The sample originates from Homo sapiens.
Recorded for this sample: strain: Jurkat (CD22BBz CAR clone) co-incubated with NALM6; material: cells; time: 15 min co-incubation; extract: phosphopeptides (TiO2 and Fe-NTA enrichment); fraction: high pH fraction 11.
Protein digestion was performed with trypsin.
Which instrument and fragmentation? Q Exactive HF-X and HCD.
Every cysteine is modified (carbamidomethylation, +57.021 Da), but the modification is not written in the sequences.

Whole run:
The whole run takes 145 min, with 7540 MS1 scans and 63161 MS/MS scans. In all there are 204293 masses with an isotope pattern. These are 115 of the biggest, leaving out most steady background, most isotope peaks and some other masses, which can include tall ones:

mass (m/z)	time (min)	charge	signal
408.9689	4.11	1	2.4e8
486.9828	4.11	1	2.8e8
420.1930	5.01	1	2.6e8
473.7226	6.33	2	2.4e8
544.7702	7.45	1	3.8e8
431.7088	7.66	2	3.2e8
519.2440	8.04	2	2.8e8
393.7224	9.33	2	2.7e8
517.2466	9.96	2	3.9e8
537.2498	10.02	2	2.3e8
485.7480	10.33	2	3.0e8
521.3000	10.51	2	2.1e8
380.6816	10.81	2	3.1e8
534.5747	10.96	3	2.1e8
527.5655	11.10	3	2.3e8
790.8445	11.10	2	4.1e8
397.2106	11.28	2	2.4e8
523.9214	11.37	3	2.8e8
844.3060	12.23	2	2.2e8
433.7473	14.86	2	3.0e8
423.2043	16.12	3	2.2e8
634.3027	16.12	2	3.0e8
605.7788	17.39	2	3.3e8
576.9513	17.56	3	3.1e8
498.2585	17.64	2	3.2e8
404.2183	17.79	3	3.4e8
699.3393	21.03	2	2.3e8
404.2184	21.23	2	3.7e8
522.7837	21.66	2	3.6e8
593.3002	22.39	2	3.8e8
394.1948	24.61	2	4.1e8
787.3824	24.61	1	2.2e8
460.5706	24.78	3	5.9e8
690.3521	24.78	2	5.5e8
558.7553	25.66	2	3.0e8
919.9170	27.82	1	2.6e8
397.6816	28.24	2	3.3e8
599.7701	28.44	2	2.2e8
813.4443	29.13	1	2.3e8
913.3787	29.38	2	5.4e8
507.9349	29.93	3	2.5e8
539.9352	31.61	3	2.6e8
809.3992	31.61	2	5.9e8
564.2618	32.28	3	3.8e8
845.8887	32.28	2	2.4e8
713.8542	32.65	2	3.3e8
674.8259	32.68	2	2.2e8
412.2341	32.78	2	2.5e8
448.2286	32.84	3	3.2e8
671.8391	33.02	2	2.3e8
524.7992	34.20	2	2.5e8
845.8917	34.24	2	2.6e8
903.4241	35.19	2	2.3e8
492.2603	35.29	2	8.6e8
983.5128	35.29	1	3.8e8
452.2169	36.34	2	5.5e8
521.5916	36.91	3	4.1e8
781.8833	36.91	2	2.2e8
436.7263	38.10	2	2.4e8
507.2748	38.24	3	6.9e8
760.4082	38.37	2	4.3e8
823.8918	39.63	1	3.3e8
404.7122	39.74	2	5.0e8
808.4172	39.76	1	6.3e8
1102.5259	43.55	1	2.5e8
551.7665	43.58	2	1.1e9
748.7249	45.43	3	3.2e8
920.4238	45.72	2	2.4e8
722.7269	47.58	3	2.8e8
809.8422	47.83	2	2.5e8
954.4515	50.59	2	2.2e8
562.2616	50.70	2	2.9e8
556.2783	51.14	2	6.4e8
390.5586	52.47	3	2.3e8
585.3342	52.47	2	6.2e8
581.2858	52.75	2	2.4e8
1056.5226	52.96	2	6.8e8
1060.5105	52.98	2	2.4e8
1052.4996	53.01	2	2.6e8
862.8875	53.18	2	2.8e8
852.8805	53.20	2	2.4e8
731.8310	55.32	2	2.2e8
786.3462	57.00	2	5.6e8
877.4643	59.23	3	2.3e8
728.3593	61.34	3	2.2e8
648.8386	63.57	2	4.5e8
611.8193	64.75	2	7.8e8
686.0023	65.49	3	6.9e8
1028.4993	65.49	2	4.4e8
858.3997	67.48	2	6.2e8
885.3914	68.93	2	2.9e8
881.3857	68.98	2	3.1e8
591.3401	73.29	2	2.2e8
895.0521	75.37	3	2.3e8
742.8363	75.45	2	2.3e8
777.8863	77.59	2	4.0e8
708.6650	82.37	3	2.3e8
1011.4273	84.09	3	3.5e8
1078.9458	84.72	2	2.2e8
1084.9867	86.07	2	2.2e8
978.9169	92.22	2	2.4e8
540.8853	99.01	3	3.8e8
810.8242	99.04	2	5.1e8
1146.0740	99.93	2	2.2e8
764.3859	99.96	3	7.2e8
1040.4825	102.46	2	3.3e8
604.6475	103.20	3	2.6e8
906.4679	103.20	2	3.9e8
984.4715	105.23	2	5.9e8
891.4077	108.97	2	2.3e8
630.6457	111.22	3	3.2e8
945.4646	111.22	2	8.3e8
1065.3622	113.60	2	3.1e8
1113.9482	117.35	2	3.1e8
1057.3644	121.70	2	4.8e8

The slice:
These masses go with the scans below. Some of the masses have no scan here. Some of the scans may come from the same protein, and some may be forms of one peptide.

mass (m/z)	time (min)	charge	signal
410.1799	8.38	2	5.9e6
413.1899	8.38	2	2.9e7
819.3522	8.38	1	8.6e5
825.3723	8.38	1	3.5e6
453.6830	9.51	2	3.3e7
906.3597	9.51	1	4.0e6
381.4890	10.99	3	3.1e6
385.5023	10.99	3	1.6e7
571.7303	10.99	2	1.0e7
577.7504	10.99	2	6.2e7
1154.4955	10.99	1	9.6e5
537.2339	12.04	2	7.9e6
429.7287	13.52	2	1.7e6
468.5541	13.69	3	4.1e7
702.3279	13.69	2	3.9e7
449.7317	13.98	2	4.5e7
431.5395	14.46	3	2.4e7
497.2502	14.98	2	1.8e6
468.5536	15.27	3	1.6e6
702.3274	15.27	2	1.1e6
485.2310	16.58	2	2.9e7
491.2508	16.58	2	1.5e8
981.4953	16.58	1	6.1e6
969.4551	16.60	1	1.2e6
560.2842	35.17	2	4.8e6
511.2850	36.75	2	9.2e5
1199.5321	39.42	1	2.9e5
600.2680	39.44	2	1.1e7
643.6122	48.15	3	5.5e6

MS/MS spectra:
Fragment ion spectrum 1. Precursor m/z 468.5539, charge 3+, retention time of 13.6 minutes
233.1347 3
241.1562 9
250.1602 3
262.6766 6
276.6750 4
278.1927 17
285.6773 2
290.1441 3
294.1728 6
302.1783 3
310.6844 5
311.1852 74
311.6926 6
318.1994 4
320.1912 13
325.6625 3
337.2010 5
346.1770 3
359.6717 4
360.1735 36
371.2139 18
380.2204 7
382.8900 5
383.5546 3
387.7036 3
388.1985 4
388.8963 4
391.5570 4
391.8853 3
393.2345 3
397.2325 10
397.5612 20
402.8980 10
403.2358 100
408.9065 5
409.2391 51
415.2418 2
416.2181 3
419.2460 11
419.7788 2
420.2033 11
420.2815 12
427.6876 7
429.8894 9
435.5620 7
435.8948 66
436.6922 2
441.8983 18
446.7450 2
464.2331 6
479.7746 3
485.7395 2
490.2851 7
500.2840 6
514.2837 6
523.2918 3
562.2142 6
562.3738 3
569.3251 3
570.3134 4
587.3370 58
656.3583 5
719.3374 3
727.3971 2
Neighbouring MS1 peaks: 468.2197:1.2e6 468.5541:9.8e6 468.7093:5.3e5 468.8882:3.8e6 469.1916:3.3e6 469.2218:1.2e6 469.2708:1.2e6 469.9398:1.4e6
Identified fragments: 318.1994 (y2), 419.2460 (y3), 490.2851 (y4), 587.3370 (y5), 294.1728 (y5^2), 250.1602 (b2), 290.1441 (b4^2), 325.6625 (b5^2), 569.3251 (y5-H2O), 570.3134 (y5-NH3), 656.3583 (y6-H3PO4), 727.3971 (y7-H3PO4), 485.7395 (y8-NH3^2), 233.1347 (b2-NH3), 241.1562 (b4-H3PO4^2), 276.6750 (b5-H3PO4^2), 719.3374 (b6-H3PO4), 360.1735 (b6-H3PO4^2), 435.8948 (precursor-H3PO4^3)
Assignment: SR(+6.02)S(+79.97)R(+6.02)AS(+79.97)PATHR(+6.02)
Chance of being right: 90%
Other contenders: S(+79.97)R(+6.02)SR(+6.02)AS(+79.97)PATHR(+6.02) (confidence 5%)

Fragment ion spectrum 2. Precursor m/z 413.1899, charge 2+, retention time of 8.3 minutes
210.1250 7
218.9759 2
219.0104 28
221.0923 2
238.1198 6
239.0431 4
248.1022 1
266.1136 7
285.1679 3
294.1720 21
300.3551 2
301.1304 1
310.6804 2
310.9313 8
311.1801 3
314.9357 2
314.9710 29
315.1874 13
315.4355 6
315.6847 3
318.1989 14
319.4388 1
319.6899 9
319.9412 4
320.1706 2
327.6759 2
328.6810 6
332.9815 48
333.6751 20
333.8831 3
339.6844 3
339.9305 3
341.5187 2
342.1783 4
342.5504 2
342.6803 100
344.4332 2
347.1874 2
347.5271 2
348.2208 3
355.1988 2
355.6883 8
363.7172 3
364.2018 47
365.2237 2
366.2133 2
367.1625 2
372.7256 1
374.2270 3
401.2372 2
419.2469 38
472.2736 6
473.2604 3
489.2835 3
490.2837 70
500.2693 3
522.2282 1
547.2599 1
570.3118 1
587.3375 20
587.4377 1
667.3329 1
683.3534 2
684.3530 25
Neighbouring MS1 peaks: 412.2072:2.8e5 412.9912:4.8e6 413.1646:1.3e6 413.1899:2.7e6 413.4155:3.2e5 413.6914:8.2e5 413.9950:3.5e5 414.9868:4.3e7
Against scan 1, the neutral mass is about 578.27 Da lighter. Recurring here: scan 1's y2, y3, y4, y5 and y5^2.
Identified fragments: 318.1989 (y2), 419.2469 (y3), 490.2837 (y4), 587.3375 (y5), 294.1720 (y5^2), 239.0431 (b2), 401.2372 (y3-H2O), 472.2736 (y4-H2O), 473.2604 (y4-NH3), 570.3118 (y5-NH3), 285.1679 (y5-H2O^2), 328.6810 (y6-H3PO4^2), 238.1198 (b3-H3PO4), 547.2599 (b6-H3PO4), 364.2018 (precursor-H3PO4^2)
Assignment: AS(+79.97)PATHR(+6.02)
Chance of being right: 99%

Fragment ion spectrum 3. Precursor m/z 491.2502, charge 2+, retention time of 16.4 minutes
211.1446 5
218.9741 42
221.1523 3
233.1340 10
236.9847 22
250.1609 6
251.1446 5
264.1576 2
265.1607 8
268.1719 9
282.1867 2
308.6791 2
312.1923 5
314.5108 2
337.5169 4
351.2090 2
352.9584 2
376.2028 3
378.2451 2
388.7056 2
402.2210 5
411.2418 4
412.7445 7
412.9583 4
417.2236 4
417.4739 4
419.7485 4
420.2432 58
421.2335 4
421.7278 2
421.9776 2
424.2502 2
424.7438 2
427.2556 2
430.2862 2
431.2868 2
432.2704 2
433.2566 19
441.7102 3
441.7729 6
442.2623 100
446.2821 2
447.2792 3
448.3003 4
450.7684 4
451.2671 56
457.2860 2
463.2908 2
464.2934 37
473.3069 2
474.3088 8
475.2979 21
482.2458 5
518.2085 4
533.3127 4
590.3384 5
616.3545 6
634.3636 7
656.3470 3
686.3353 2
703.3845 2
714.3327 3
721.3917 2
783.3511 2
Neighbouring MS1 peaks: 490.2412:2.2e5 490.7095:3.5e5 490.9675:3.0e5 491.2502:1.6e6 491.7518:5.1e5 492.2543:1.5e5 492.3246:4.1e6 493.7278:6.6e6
Identified fragments: 268.1719 (y2), 464.2934 (y4), 250.1609 (b2), 351.2090 (b3), 518.2085 (b4), 714.3327 (b6), 251.1446 (y2-NH3), 446.2821 (y4-H2O), 533.3127 (y5-H3PO4), 634.3636 (y6-H3PO4), 233.1340 (b2-NH3), 616.3545 (b6-H3PO4), 308.6791 (b6-H3PO4^2), 703.3845 (b7-H3PO4), 783.3511 (b7-H2O), 686.3353 (a6), 442.2623 (precursor-H3PO4^2), 482.2458 (precursor-H2O^2)
Assignment: SR(+6.02)TS(+79.97)PVSR(+6.02)
Chance of being right: 99%

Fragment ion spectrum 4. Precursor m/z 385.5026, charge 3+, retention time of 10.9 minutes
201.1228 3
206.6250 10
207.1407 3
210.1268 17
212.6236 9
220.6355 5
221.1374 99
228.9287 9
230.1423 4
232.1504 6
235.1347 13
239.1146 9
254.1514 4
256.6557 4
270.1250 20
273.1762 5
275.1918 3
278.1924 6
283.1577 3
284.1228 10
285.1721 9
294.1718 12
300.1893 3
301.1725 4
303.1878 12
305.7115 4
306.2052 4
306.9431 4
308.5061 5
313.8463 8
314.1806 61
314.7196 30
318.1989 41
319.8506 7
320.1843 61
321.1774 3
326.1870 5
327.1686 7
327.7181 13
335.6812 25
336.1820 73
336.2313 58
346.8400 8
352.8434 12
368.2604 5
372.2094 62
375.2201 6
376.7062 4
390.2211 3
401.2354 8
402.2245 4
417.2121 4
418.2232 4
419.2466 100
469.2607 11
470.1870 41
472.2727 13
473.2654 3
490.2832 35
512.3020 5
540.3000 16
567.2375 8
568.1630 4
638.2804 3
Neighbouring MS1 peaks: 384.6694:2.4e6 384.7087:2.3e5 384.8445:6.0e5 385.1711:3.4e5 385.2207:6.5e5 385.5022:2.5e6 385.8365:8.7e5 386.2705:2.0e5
Compared with scan 1, the neutral mass is about 249.15 Da lighter. Shared peaks include that scan's y2, y3, y4 and y5^2.
Identified fragments: 318.1989 (y2), 419.2466 (y3), 210.1268 (y3^2), 490.2832 (y4), 294.1718 (y5^2), 568.1630 (b4), 300.1893 (y2-H2O), 301.1725 (y2-NH3), 401.2354 (y3-H2O), 201.1228 (y3-H2O^2), 472.2727 (y4-H2O), 232.1504 (b2-H3PO4), 303.1878 (b3-H3PO4), 470.1870 (b4-H3PO4), 567.2375 (b5-H3PO4), 284.1228 (b5-H3PO4^2), 638.2804 (b6-H3PO4), 352.8434 (precursor-H3PO4^3)
Assignment: S(+79.97)R(+6.02)AS(+79.97)PATHR(+6.02)
Chance of being right: 99%

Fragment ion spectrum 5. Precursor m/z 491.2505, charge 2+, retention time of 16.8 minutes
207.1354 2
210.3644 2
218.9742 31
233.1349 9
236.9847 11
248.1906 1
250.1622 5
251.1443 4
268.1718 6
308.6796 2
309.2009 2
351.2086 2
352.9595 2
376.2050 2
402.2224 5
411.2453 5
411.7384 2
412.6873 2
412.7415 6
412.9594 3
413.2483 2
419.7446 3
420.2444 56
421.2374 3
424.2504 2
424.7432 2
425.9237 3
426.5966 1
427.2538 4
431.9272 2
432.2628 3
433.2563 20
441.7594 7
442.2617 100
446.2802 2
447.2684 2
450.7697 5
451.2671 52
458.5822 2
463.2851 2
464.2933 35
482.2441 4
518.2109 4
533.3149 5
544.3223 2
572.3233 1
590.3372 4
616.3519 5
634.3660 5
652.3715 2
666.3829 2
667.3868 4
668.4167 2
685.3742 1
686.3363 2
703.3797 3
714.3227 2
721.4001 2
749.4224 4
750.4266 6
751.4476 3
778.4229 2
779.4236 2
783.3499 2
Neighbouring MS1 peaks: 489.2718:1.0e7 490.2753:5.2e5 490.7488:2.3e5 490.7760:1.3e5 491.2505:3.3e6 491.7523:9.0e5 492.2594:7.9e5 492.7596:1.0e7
Same precursor as scan 3 and at about the same time. Recurring here: scan 3's b2, b3, b4, b6, y2 and y4.
Identified fragments: 268.1718 (y2), 464.2933 (y4), 250.1622 (b2), 351.2086 (b3), 518.2109 (b4), 714.3227 (b6), 251.1443 (y2-NH3), 446.2802 (y4-H2O), 447.2684 (y4-NH3), 533.3149 (y5-H3PO4), 634.3660 (y6-H3PO4), 233.1349 (b2-NH3), 616.3519 (b6-H3PO4), 308.6796 (b6-H3PO4^2), 703.3797 (b7-H3PO4), 783.3499 (b7-H2O), 686.3363 (a6), 442.2617 (precursor-H3PO4^2), 482.2441 (precursor-H2O^2)
Assignment: SR(+6.02)TS(+79.97)PVSR(+6.02)
Chance of being right: 99%

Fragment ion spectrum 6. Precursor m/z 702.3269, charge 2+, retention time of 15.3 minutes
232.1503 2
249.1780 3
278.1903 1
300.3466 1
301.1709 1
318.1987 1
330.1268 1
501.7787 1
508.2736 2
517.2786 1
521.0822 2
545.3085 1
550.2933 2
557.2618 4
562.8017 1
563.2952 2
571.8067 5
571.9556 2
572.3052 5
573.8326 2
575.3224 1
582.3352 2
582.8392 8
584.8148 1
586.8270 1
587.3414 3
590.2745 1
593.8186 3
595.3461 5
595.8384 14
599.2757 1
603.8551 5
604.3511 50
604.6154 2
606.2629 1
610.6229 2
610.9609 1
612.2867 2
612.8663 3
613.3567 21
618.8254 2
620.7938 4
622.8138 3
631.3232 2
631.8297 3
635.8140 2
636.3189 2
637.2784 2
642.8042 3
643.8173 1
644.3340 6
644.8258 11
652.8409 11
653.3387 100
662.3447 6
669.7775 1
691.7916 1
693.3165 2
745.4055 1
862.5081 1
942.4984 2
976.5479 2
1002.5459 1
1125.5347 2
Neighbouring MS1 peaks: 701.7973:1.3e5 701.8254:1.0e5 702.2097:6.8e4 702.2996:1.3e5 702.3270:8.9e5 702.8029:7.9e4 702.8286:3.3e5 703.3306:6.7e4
Identified fragments: 318.1987 (y2), 587.3414 (y5), 745.4055 (y7), 618.8254 (y10^2), 330.1268 (b2), 301.1709 (y2-NH3), 976.5479 (y9-H3PO4), 232.1503 (b2-H3PO4), 1125.5347 (b10-H3PO4), 653.3387 (precursor-H3PO4^2), 693.3165 (precursor-H2O^2)
Assignment: S(+79.97)R(+6.02)S(+79.97)R(+6.02)ASPATHR(+6.02)
Chance of being right: 70%
Other contenders: S(+79.97)R(+6.02)SR(+6.02)AS(+79.97)PATHR(+6.02) (confidence 10%)

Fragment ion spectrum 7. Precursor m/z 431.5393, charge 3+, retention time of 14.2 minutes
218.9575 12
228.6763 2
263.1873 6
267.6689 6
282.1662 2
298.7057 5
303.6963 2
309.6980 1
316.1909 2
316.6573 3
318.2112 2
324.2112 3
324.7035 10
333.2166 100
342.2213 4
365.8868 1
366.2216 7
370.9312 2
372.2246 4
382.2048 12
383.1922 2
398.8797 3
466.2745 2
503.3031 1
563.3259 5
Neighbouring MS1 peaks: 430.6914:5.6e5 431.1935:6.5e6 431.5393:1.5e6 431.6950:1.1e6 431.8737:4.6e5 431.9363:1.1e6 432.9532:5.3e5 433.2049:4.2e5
Identified fragments: 466.2745 (y4), 563.3259 (y5), 282.1662 (y5^2), 316.6573 (b5-H3PO4^2), 398.8797 (precursor-H3PO4^3)
Assignment: GR(+6.02)S(+79.97)R(+6.02)T(+79.97)PPTSR(+6.02)
Chance of being right: 55%

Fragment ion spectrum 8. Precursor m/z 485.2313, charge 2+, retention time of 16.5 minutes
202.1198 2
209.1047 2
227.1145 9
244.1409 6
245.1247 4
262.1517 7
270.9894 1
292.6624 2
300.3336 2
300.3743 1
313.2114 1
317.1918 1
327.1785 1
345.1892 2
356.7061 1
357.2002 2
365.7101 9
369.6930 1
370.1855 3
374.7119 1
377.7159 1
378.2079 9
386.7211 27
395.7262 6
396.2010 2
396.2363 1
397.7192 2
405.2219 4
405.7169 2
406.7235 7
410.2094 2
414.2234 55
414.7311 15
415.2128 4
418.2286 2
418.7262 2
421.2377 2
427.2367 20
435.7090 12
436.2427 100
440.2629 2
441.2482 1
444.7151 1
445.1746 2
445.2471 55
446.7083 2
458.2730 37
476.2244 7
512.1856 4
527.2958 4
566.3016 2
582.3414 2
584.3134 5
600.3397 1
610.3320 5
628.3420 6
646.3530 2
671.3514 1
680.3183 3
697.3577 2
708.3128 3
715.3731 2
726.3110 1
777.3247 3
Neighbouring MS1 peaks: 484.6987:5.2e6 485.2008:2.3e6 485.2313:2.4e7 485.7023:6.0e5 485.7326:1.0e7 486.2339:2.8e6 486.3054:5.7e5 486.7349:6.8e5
Identified fragments: 262.1517 (y2), 458.2730 (y4), 244.1409 (b2), 345.1892 (b3), 512.1856 (b4), 708.3128 (b6), 245.1247 (y2-NH3), 440.2629 (y4-H2O), 441.2482 (y4-NH3), 527.2958 (y5-H3PO4), 628.3420 (y6-H3PO4), 227.1145 (b2-NH3), 327.1785 (b3-H2O), 610.3320 (b6-H3PO4), 697.3577 (b7-H3PO4), 777.3247 (b7-H2O), 317.1918 (a3), 680.3183 (a6), 436.2427 (precursor-H3PO4^2), 476.2244 (precursor-H2O^2)
Assignment: SRTS(+79.97)PVSR
Chance of being right: 99%

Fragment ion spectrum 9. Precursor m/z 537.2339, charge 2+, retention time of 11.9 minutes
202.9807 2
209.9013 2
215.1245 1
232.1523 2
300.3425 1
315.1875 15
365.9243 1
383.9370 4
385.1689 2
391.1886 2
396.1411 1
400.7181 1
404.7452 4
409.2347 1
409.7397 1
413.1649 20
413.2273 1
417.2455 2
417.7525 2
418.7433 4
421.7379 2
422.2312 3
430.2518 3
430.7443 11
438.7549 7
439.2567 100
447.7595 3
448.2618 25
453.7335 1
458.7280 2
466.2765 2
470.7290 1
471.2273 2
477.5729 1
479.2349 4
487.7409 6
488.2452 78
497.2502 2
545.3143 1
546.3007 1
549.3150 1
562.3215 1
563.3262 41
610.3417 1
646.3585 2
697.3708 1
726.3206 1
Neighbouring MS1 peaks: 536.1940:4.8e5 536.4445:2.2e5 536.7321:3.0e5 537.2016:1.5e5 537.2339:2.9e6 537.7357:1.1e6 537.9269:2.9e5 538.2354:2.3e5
Identified fragments: 466.2765 (y4), 563.3262 (y5), 453.7335 (y7^2), 448.2618 (y4-H2O), 545.3143 (y5-H2O), 546.3007 (y5-NH3), 646.3585 (y6-H3PO4), 726.3206 (y6-H2O), 404.7452 (y7-H3PO4^2), 232.1523 (b2-H3PO4), 413.1649 (b3-H3PO4), 488.2452 (precursor-H3PO4^2)
Assignment: S(+79.97)R(+6.02)T(+79.97)PPTSR(+6.02)
Chance of being right: 99%

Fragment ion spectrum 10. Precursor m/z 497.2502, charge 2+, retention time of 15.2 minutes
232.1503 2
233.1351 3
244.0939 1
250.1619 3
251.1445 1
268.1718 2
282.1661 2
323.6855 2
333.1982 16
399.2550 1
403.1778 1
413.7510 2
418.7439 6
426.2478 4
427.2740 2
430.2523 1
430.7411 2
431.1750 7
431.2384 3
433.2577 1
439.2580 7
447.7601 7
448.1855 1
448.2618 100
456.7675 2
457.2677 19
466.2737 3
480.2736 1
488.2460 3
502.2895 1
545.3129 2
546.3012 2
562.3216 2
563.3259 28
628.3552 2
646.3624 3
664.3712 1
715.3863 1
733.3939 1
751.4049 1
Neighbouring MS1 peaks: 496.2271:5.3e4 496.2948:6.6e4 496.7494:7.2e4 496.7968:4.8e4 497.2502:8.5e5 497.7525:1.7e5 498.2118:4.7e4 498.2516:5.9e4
Identified fragments: 268.1718 (y2), 466.2737 (y4), 563.3259 (y5), 282.1661 (y5^2), 250.1619 (b2), 431.1750 (b3), 251.1445 (y2-NH3), 545.3129 (y5-H2O), 546.3012 (y5-NH3), 646.3624 (y6-H3PO4), 323.6855 (y6-H3PO4^2), 232.1503 (b2-H2O), 233.1351 (b2-NH3), 333.1982 (b3-H3PO4), 430.2523 (b4-H3PO4), 628.3552 (b6-H3PO4), 715.3863 (b7-H3PO4), 403.1778 (a3), 448.2618 (precursor-H3PO4^2), 488.2460 (precursor-H2O^2)
Assignment: SR(+6.02)T(+79.97)PPTSR(+6.02)
Chance of being right: 90%
Other contenders: S(+79.97)R(+6.02)TPPTSR(+6.02) (confidence 10%)

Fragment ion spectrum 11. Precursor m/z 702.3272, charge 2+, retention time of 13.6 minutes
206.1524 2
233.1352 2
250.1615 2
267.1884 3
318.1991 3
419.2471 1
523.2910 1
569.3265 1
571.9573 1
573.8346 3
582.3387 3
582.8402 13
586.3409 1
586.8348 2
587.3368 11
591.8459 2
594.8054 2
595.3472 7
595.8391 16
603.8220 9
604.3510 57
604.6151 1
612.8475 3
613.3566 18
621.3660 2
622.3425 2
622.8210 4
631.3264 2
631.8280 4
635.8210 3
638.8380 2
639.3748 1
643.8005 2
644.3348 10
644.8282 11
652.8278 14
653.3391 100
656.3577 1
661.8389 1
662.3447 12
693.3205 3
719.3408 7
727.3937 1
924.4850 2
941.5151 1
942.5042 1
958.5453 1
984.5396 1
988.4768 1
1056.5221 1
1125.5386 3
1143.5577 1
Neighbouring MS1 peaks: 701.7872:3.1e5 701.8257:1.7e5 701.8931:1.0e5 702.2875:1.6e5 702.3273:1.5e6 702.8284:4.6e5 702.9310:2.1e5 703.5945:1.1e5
Same neutral mass as scan 1, in a different charge state and at about the same time. Recurring here: scan 1's b2, y2, y3 and y5.
Identified fragments: 318.1991 (y2), 419.2471 (y3), 587.3368 (y5), 250.1615 (b2), 569.3265 (y5-H2O), 656.3577 (y6-H3PO4), 727.3937 (y7-H3PO4), 1056.5221 (y9-H3PO4), 233.1352 (b2-NH3), 719.3408 (b6-H3PO4), 988.4768 (b9-H3PO4), 1125.5386 (b10-H3PO4), 653.3391 (precursor-H3PO4^2), 693.3205 (precursor-H2O^2)
Assignment: SR(+6.02)S(+79.97)R(+6.02)AS(+79.97)PATHR(+6.02)
Chance of being right: 95%

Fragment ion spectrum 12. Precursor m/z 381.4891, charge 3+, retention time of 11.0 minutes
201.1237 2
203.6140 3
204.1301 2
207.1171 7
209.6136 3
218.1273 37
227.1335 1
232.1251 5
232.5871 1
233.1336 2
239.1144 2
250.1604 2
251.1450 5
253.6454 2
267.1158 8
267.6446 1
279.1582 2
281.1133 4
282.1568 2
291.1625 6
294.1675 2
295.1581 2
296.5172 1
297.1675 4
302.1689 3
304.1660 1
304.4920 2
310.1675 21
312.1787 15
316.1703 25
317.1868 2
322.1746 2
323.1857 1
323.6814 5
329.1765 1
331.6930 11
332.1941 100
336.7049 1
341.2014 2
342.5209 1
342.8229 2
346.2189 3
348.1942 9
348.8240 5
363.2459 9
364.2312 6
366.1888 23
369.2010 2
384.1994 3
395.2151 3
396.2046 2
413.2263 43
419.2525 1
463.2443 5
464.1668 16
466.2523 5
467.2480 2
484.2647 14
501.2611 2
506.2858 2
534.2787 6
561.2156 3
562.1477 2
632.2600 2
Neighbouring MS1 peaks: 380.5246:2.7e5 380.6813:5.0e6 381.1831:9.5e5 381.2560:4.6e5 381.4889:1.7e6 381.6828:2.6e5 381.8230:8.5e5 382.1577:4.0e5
Identified fragments: 312.1787 (y2), 413.2263 (y3), 207.1171 (y3^2), 484.2647 (y4), 291.1625 (y5^2), 562.1477 (b4), 294.1675 (y2-H2O), 395.2151 (y3-H2O), 396.2046 (y3-NH3), 466.2523 (y4-H2O), 282.1568 (y5-H2O^2), 297.1675 (b3-H3PO4), 464.1668 (b4-H3PO4), 232.5871 (b4-H3PO4^2), 561.2156 (b5-H3PO4), 281.1133 (b5-H3PO4^2), 632.2600 (b6-H3PO4)
Assignment: S(+79.97)RAS(+79.97)PATHR
Chance of being right: 99%

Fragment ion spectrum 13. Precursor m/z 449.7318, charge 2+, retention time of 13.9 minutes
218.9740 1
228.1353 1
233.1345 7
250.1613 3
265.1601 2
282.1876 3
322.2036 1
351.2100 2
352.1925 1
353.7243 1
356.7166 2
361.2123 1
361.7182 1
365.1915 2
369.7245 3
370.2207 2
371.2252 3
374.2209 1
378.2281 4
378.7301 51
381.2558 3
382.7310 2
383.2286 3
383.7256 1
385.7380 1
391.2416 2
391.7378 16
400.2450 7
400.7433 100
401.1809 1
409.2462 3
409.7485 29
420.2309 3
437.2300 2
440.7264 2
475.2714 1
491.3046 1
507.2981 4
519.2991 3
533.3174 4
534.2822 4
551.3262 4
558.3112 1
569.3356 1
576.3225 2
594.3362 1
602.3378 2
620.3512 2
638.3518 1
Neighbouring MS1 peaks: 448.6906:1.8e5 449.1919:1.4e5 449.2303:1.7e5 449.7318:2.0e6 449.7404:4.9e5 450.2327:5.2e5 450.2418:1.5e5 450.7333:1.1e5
Identified fragments: 282.1876 (y2), 381.2558 (y3), 250.1613 (b2), 351.2100 (b3), 265.1601 (y2-NH3), 551.3262 (y5-H3PO4), 233.1345 (b2-NH3), 420.2309 (b4-H3PO4), 519.2991 (b5-H3PO4), 620.3512 (b6-H3PO4), 400.7433 (precursor-H3PO4^2), 440.7264 (precursor-H2O^2)
Assignment: SR(+6.02)TS(+79.97)VTR(+6.02)
Chance of being right: 65%

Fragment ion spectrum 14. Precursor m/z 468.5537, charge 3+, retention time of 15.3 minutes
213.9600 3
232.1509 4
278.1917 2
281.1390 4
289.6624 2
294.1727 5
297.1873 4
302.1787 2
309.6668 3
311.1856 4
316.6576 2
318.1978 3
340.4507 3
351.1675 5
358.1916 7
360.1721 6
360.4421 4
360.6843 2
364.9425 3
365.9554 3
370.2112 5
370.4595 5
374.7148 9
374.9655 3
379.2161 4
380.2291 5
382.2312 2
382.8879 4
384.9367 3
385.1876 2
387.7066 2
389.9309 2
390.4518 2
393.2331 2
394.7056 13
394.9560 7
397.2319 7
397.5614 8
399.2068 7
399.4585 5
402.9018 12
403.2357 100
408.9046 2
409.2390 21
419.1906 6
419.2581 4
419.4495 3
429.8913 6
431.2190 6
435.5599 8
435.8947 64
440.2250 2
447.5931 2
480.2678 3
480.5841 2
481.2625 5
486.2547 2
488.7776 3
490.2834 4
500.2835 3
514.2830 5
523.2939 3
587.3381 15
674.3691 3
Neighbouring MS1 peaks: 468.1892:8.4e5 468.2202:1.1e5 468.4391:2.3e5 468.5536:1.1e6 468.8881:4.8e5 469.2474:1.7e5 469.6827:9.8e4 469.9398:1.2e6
Same precursor as scan 1, but 2 min later. A modification may sit on another residue here, which would move the fragments between the two sites. Shared peaks include scan 1's y2, y4, y5 and y5^2.
Identified fragments: 318.1978 (y2), 490.2834 (y4), 587.3381 (y5), 294.1727 (y5^2), 674.3691 (y6), 488.7776 (y9-H3PO4^2), 232.1509 (b2-H3PO4), 281.1390 (b4-H3PO4^2), 316.6576 (b5-H3PO4^2), 360.1721 (b6-H3PO4^2), 435.8947 (precursor-H3PO4^3)
Assignment: S(+79.97)R(+6.02)S(+79.97)R(+6.02)ASPATHR(+6.02)
Chance of being right: 85%

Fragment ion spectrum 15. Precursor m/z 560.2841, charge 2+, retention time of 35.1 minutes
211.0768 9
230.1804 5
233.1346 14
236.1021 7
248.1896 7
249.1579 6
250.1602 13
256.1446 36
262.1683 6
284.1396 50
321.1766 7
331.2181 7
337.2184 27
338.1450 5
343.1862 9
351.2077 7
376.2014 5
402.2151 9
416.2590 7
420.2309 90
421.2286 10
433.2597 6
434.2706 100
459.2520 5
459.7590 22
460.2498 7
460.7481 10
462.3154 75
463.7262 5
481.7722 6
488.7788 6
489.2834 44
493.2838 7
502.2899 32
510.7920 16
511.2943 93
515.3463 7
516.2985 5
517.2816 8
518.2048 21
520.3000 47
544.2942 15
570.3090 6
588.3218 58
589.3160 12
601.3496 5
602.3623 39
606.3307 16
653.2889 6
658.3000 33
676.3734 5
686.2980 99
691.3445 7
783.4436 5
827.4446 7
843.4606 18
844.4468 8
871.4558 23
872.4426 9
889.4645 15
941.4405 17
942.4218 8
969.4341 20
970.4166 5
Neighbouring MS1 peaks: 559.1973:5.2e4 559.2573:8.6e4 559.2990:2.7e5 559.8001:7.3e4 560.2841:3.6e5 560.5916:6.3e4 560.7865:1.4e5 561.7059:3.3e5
Identified fragments: 337.2184 (y2), 434.2706 (y3), 602.3623 (y5), 250.1602 (b2), 351.2077 (b3), 518.2048 (b4), 686.2980 (b6), 969.4341 (b8), 416.2590 (y3-H2O), 233.1346 (b2-NH3), 420.2309 (b4-H3PO4), 517.2816 (b5-H3PO4), 588.3218 (b6-H3PO4), 343.1862 (b7-H3PO4^2), 871.4558 (b8-H3PO4), 658.3000 (a6), 941.4405 (a8), 511.2943 (precursor-H3PO4^2), 256.1446 (internal PW-CO), 284.1396 (internal PW)
Assignment: SR(+6.02)TS(+79.97)PAPWK(+4.03)
Chance of being right: 98%

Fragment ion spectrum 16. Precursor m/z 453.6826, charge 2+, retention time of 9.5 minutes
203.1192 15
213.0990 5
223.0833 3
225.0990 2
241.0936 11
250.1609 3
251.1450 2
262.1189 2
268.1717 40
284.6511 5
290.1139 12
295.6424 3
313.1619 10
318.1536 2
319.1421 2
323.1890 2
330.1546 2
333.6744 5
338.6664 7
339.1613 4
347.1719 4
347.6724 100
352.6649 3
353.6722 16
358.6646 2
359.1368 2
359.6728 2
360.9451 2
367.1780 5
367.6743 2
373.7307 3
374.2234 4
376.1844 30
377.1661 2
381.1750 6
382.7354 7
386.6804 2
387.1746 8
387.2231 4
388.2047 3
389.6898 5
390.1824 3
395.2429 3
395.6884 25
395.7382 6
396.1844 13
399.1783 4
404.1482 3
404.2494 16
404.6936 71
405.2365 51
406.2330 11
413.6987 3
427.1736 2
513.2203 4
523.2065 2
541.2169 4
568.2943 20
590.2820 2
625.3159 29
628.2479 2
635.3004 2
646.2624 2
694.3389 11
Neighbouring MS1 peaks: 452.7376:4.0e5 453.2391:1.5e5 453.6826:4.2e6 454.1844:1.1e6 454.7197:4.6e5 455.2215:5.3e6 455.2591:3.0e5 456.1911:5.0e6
Identified fragments: 268.1717 (y2), 568.2943 (y4), 284.6511 (y4^2), 625.3159 (y5), 313.1619 (y5^2), 250.1609 (y2-H2O), 251.1450 (y2-NH3), 387.2231 (y3-H2O), 388.2047 (y3-NH3), 694.3389 (y6-H3PO4), 347.6724 (y6-H3PO4^2), 376.1844 (y7-H3PO4^2), 241.0936 (b4-H3PO4), 541.2169 (b6-H3PO4), 628.2479 (b7-H3PO4), 404.6936 (precursor-H3PO4^2), 225.0990 (internal HS)
Assignment: GGS(+79.97)GYHSR(+6.02)
Chance of being right: 99%

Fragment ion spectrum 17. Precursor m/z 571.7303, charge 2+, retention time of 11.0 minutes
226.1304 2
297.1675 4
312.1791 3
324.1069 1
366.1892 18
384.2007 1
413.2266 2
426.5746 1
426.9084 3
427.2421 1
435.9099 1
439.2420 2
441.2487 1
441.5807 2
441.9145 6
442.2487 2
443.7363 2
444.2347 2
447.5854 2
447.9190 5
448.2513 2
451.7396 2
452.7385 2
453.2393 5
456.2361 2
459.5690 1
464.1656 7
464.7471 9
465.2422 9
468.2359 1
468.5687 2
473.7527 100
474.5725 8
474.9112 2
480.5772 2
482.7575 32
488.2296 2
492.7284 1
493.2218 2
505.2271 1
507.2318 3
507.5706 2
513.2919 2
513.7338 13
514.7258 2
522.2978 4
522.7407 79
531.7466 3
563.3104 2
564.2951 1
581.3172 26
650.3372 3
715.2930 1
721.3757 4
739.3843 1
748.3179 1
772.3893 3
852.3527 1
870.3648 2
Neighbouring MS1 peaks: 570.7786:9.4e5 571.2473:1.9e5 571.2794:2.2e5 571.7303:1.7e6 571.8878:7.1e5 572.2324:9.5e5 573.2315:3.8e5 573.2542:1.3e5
Identified fragments: 312.1791 (y2), 413.2266 (y3), 581.3172 (y5), 748.3179 (y6), 488.2296 (y8^2), 324.1069 (b2), 563.3104 (y5-H2O), 564.2951 (y5-NH3), 650.3372 (y6-H3PO4), 721.3757 (y7-H3PO4), 439.2420 (y8-H3PO4^2), 226.1304 (b2-H3PO4), 297.1675 (b3-H3PO4), 464.1656 (b4-H3PO4), 870.3648 (b8-H3PO4), 522.7407 (precursor-H3PO4^2)
Assignment: S(+79.97)RAS(+79.97)PATHR
Chance of being right: 99%

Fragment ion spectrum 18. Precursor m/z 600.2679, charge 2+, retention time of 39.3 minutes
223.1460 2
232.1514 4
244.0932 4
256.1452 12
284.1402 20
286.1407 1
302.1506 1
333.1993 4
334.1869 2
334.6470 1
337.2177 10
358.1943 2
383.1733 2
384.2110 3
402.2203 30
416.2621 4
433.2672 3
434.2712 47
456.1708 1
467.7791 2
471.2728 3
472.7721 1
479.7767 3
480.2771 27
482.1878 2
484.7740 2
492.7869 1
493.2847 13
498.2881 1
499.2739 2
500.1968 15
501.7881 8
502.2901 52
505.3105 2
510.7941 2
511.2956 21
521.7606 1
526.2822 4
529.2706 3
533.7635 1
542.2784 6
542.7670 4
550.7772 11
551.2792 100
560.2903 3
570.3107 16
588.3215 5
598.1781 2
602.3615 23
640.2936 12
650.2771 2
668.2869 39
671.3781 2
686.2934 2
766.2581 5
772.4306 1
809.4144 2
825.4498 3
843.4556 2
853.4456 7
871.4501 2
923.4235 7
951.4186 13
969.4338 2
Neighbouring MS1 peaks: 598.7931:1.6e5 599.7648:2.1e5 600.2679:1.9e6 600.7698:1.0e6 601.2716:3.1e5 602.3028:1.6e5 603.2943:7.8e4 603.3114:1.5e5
Compared with scan 15, the neutral mass is about 79.97 Da heavier. Recurring here: that scan's y2, y3 and y5. Moved by the same mass: scan 15's b4 to 598.1781, b6 to 766.2581.
Identified fragments: 337.2177 (y2), 434.2712 (y3), 505.3105 (y4), 602.3615 (y5), 598.1781 (b4), 766.2581 (b6), 416.2621 (y3-H2O), 671.3781 (y6-H3PO4), 772.4306 (y7-H3PO4), 467.7791 (y8-H3PO4^2), 232.1514 (b2-H3PO4), 333.1993 (b3-H3PO4), 500.1968 (b4-H3PO4), 668.2869 (b6-H3PO4), 334.6470 (b6-H3PO4^2), 383.1733 (b7-H3PO4^2), 951.4186 (b8-H3PO4), 551.2792 (precursor-H3PO4^2), 256.1452 (internal PW-CO), 284.1402 (internal PW)
Assignment: S(+79.97)R(+6.02)TS(+79.97)PAPWK(+4.03)
Chance of being right: 98%

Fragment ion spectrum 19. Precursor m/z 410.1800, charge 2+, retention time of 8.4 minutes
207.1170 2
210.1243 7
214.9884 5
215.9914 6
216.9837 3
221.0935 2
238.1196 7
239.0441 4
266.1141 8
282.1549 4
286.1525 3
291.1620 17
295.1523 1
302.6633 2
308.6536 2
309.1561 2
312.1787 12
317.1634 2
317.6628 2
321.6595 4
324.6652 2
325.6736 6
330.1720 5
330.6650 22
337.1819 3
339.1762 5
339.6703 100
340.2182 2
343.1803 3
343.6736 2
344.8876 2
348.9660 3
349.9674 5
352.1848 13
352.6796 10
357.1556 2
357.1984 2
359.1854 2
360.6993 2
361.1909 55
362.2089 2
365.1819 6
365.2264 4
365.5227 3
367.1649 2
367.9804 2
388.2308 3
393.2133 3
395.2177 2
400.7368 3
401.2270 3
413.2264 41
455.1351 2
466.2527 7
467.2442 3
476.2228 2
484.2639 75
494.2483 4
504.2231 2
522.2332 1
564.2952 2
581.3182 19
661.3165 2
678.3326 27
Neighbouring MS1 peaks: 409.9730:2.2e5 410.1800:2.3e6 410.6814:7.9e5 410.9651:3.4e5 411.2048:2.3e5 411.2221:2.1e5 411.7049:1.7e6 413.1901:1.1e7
Relative to scan 2, this peptide measures about 6.02 Da lighter. The peaks in common include scan 2's b2. Moved by the same mass, divided by the ion's charge: that scan's y2 to 312.1787, y3 to 413.2264, y4 to 484.2639, y5 to 581.3182, y5^2 to 291.1620.
Identified fragments: 312.1787 (y2), 413.2264 (y3), 484.2639 (y4), 581.3182 (y5), 291.1620 (y5^2), 239.0441 (b2), 295.1523 (y2-NH3), 395.2177 (y3-H2O), 466.2527 (y4-H2O), 564.2952 (y5-NH3), 282.1549 (y5-H2O^2), 325.6736 (y6-H3PO4^2), 238.1196 (b3-H3PO4), 309.1561 (b4-H3PO4), 361.1909 (precursor-H3PO4^2)
Assignment: AS(+79.97)PATHR
Chance of being right: 99%

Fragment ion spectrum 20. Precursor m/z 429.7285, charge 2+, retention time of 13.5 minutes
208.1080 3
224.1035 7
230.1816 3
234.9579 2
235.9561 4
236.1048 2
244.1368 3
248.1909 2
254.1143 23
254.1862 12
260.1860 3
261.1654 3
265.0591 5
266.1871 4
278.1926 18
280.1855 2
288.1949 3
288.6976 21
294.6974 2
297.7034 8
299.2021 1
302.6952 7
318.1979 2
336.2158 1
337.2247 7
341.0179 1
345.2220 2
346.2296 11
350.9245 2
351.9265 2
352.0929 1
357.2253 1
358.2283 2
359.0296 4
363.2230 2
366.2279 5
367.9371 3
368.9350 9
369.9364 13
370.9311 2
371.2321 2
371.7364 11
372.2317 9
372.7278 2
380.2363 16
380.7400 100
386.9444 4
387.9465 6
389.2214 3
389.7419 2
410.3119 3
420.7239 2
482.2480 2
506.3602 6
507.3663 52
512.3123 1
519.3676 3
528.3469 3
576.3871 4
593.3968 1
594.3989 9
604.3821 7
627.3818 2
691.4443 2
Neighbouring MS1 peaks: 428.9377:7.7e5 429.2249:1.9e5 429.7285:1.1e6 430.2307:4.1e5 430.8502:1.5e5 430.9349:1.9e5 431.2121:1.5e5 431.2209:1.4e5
Identified fragments: 278.1926 (y2), 410.3119 (y3), 507.3663 (y4), 254.1862 (y4^2), 594.3989 (y5), 297.7034 (y5^2), 346.2296 (y6^2), 265.0591 (b2), 352.0929 (b3), 261.1654 (y2-NH3), 576.3871 (y5-H2O), 288.6976 (y5-H2O^2), 337.2247 (y6-H2O^2), 254.1143 (b3-H3PO4), 380.7400 (precursor-H3PO4^2), 420.7239 (precursor-H2O^2), 230.1816 (internal PK(+4.03))
Assignment: S(+79.97)PSPK(+4.03)PR(+6.02)
Chance of being right: 98%

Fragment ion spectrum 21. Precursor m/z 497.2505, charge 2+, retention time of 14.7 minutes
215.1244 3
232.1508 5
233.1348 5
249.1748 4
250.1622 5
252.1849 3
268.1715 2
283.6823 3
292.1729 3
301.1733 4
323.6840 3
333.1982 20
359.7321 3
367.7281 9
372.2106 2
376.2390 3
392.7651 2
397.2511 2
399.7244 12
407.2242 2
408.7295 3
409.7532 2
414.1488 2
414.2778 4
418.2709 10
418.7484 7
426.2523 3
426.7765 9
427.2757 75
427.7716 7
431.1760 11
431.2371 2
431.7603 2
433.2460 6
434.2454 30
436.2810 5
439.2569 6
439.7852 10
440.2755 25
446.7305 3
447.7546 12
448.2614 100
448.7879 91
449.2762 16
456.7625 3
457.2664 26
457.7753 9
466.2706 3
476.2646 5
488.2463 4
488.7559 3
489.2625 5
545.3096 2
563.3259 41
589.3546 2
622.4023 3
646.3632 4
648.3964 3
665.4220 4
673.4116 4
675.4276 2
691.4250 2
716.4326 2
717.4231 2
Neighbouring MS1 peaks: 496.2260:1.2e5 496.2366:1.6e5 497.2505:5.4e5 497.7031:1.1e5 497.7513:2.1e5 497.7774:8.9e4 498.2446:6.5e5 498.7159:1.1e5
The same precursor as scan 10 and at about the same time. Shared peaks include scan 10's b2, b3, y2, y4 and y5.
Identified fragments: 268.1715 (y2), 466.2706 (y4), 563.3259 (y5), 250.1622 (b2), 431.1760 (b3), 545.3096 (y5-H2O), 646.3632 (y6-H3PO4), 323.6840 (y6-H3PO4^2), 232.1508 (b2-H2O), 233.1348 (b2-NH3), 333.1982 (b3-H3PO4), 414.1488 (b3-NH3), 448.2614 (precursor-H3PO4^2), 488.2463 (precursor-H2O^2)
Assignment: SR(+6.02)T(+79.97)PPTSR(+6.02)
Chance of being right: 99%

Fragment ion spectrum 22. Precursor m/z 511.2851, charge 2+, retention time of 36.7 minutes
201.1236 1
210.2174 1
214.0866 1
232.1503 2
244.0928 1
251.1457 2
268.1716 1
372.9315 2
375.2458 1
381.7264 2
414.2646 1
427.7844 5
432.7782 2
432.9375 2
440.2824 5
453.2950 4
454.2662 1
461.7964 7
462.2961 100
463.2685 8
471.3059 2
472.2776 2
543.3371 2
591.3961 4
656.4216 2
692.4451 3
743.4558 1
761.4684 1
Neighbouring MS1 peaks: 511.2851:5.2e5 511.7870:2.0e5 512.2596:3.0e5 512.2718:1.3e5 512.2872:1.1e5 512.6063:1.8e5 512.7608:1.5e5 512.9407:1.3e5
Identified fragments: 268.1716 (y2), 591.3961 (y5), 692.4451 (y6), 427.7844 (y7^2), 251.1457 (y2-NH3), 232.1503 (b2-H3PO4), 543.3371 (b5-H3PO4), 656.4216 (b6-H3PO4), 743.4558 (b7-H3PO4), 462.2961 (precursor-H3PO4^2), 201.1236 (internal IS)
Assignment: S(+79.97)R(+6.02)TPLISR(+6.02)
Chance of being right: 99%

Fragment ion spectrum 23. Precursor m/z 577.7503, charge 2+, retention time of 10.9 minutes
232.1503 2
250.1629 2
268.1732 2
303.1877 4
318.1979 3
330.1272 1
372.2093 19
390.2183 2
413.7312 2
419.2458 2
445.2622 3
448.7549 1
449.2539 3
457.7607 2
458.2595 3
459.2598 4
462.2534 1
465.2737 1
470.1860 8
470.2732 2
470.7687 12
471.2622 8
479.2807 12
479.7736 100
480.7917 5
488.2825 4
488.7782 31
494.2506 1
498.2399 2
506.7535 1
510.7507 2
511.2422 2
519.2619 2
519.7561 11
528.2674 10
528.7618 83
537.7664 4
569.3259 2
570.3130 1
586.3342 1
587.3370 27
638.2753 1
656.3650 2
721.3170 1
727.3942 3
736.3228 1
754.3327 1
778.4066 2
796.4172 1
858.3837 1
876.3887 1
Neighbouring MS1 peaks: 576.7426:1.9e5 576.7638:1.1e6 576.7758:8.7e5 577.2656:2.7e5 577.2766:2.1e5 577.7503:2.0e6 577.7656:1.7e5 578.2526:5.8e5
Relative to scan 11, this peptide measures about 249.15 Da lighter. Recurring here: that scan's y2, y3 and y5.
Identified fragments: 318.1979 (y2), 419.2458 (y3), 587.3370 (y5), 754.3327 (y6), 494.2506 (y8^2), 330.1272 (b2), 569.3259 (y5-H2O), 570.3130 (y5-NH3), 736.3228 (y6-H2O), 727.3942 (y7-H3PO4), 445.2622 (y8-H3PO4^2), 232.1503 (b2-H3PO4), 303.1877 (b3-H3PO4), 470.1860 (b4-H3PO4), 638.2753 (b6-H3PO4), 876.3887 (b8-H3PO4), 528.7618 (precursor-H3PO4^2)
Assignment: S(+79.97)R(+6.02)AS(+79.97)PATHR(+6.02)
Chance of being right: 99%

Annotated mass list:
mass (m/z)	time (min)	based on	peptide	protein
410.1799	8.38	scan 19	AS(+79.97)PATHR	SRRM2
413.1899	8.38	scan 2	AS(+79.97)PATHR(+6.02)	SRRM2
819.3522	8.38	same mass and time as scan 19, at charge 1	AS(+79.97)PATHR	SRRM2
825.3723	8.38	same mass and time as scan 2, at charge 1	AS(+79.97)PATHR(+6.02)	SRRM2
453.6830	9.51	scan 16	GGS(+79.97)GYHSR(+6.02)	SRRM2
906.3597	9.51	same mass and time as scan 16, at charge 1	GGS(+79.97)GYHSR(+6.02)	SRRM2
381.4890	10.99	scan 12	S(+79.97)RAS(+79.97)PATHR	SRRM2
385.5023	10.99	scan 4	S(+79.97)R(+6.02)AS(+79.97)PATHR(+6.02)	SRRM2
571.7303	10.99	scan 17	S(+79.97)RAS(+79.97)PATHR	SRRM2
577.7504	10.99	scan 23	S(+79.97)R(+6.02)AS(+79.97)PATHR(+6.02)	SRRM2
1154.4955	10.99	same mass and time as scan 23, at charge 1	S(+79.97)R(+6.02)AS(+79.97)PATHR(+6.02)	SRRM2
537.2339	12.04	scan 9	S(+79.97)R(+6.02)T(+79.97)PPTSR(+6.02)	SRRM2
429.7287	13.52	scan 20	S(+79.97)PSPK(+4.03)PR(+6.02)	SRRM2
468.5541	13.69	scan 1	SR(+6.02)S(+79.97)R(+6.02)AS(+79.97)PATHR(+6.02) (site uncertain)	SRRM2
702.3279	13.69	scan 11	SR(+6.02)S(+79.97)R(+6.02)AS(+79.97)PATHR(+6.02)	SRRM2
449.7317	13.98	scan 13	SR(+6.02)TS(+79.97)VTR(+6.02) (uncertain)	SRRM2, if the peptide is right
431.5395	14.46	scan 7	GR(+6.02)S(+79.97)R(+6.02)T(+79.97)PPTSR(+6.02) (uncertain)	SRRM2, if the peptide is right
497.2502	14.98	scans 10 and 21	SR(+6.02)T(+79.97)PPTSR(+6.02)	SRRM2
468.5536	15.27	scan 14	S(+79.97)R(+6.02)S(+79.97)R(+6.02)ASPATHR(+6.02)	SRRM2
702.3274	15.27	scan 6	S(+79.97)R(+6.02)S(+79.97)R(+6.02)ASPATHR(+6.02) (uncertain)	SRRM2, if the peptide is right
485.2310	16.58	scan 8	SRTS(+79.97)PVSR	SRRM2
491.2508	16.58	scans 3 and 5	SR(+6.02)TS(+79.97)PVSR(+6.02)	SRRM2
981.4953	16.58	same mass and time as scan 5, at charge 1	SR(+6.02)TS(+79.97)PVSR(+6.02)	SRRM2
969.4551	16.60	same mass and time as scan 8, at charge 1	SRTS(+79.97)PVSR	SRRM2
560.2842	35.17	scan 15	SR(+6.02)TS(+79.97)PAPWK(+4.03)	SRRM2
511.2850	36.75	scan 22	S(+79.97)R(+6.02)TPLISR(+6.02)	SRRM2
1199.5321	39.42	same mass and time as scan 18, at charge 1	S(+79.97)R(+6.02)TS(+79.97)PAPWK(+4.03)	SRRM2
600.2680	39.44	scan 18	S(+79.97)R(+6.02)TS(+79.97)PAPWK(+4.03)	SRRM2
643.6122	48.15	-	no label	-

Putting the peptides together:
- Scans 1, 2, 3, 4, 5, 8, 9, 10, 11, 12, 14, 15, 16, 17, 18, 19, 20, 21, 22 and 23: 9 peptides of Serine/arginine repetitive matrix protein 2 (SRRM2, Q9UQ35). These scans cover residues 1762-1768, 1816-1823, 1842-1849, 1854-1862, 1864-1874, 1878-1885 and 1890-1897 of its 2752 residues. Scans 6, 7 and 13 may belong here too.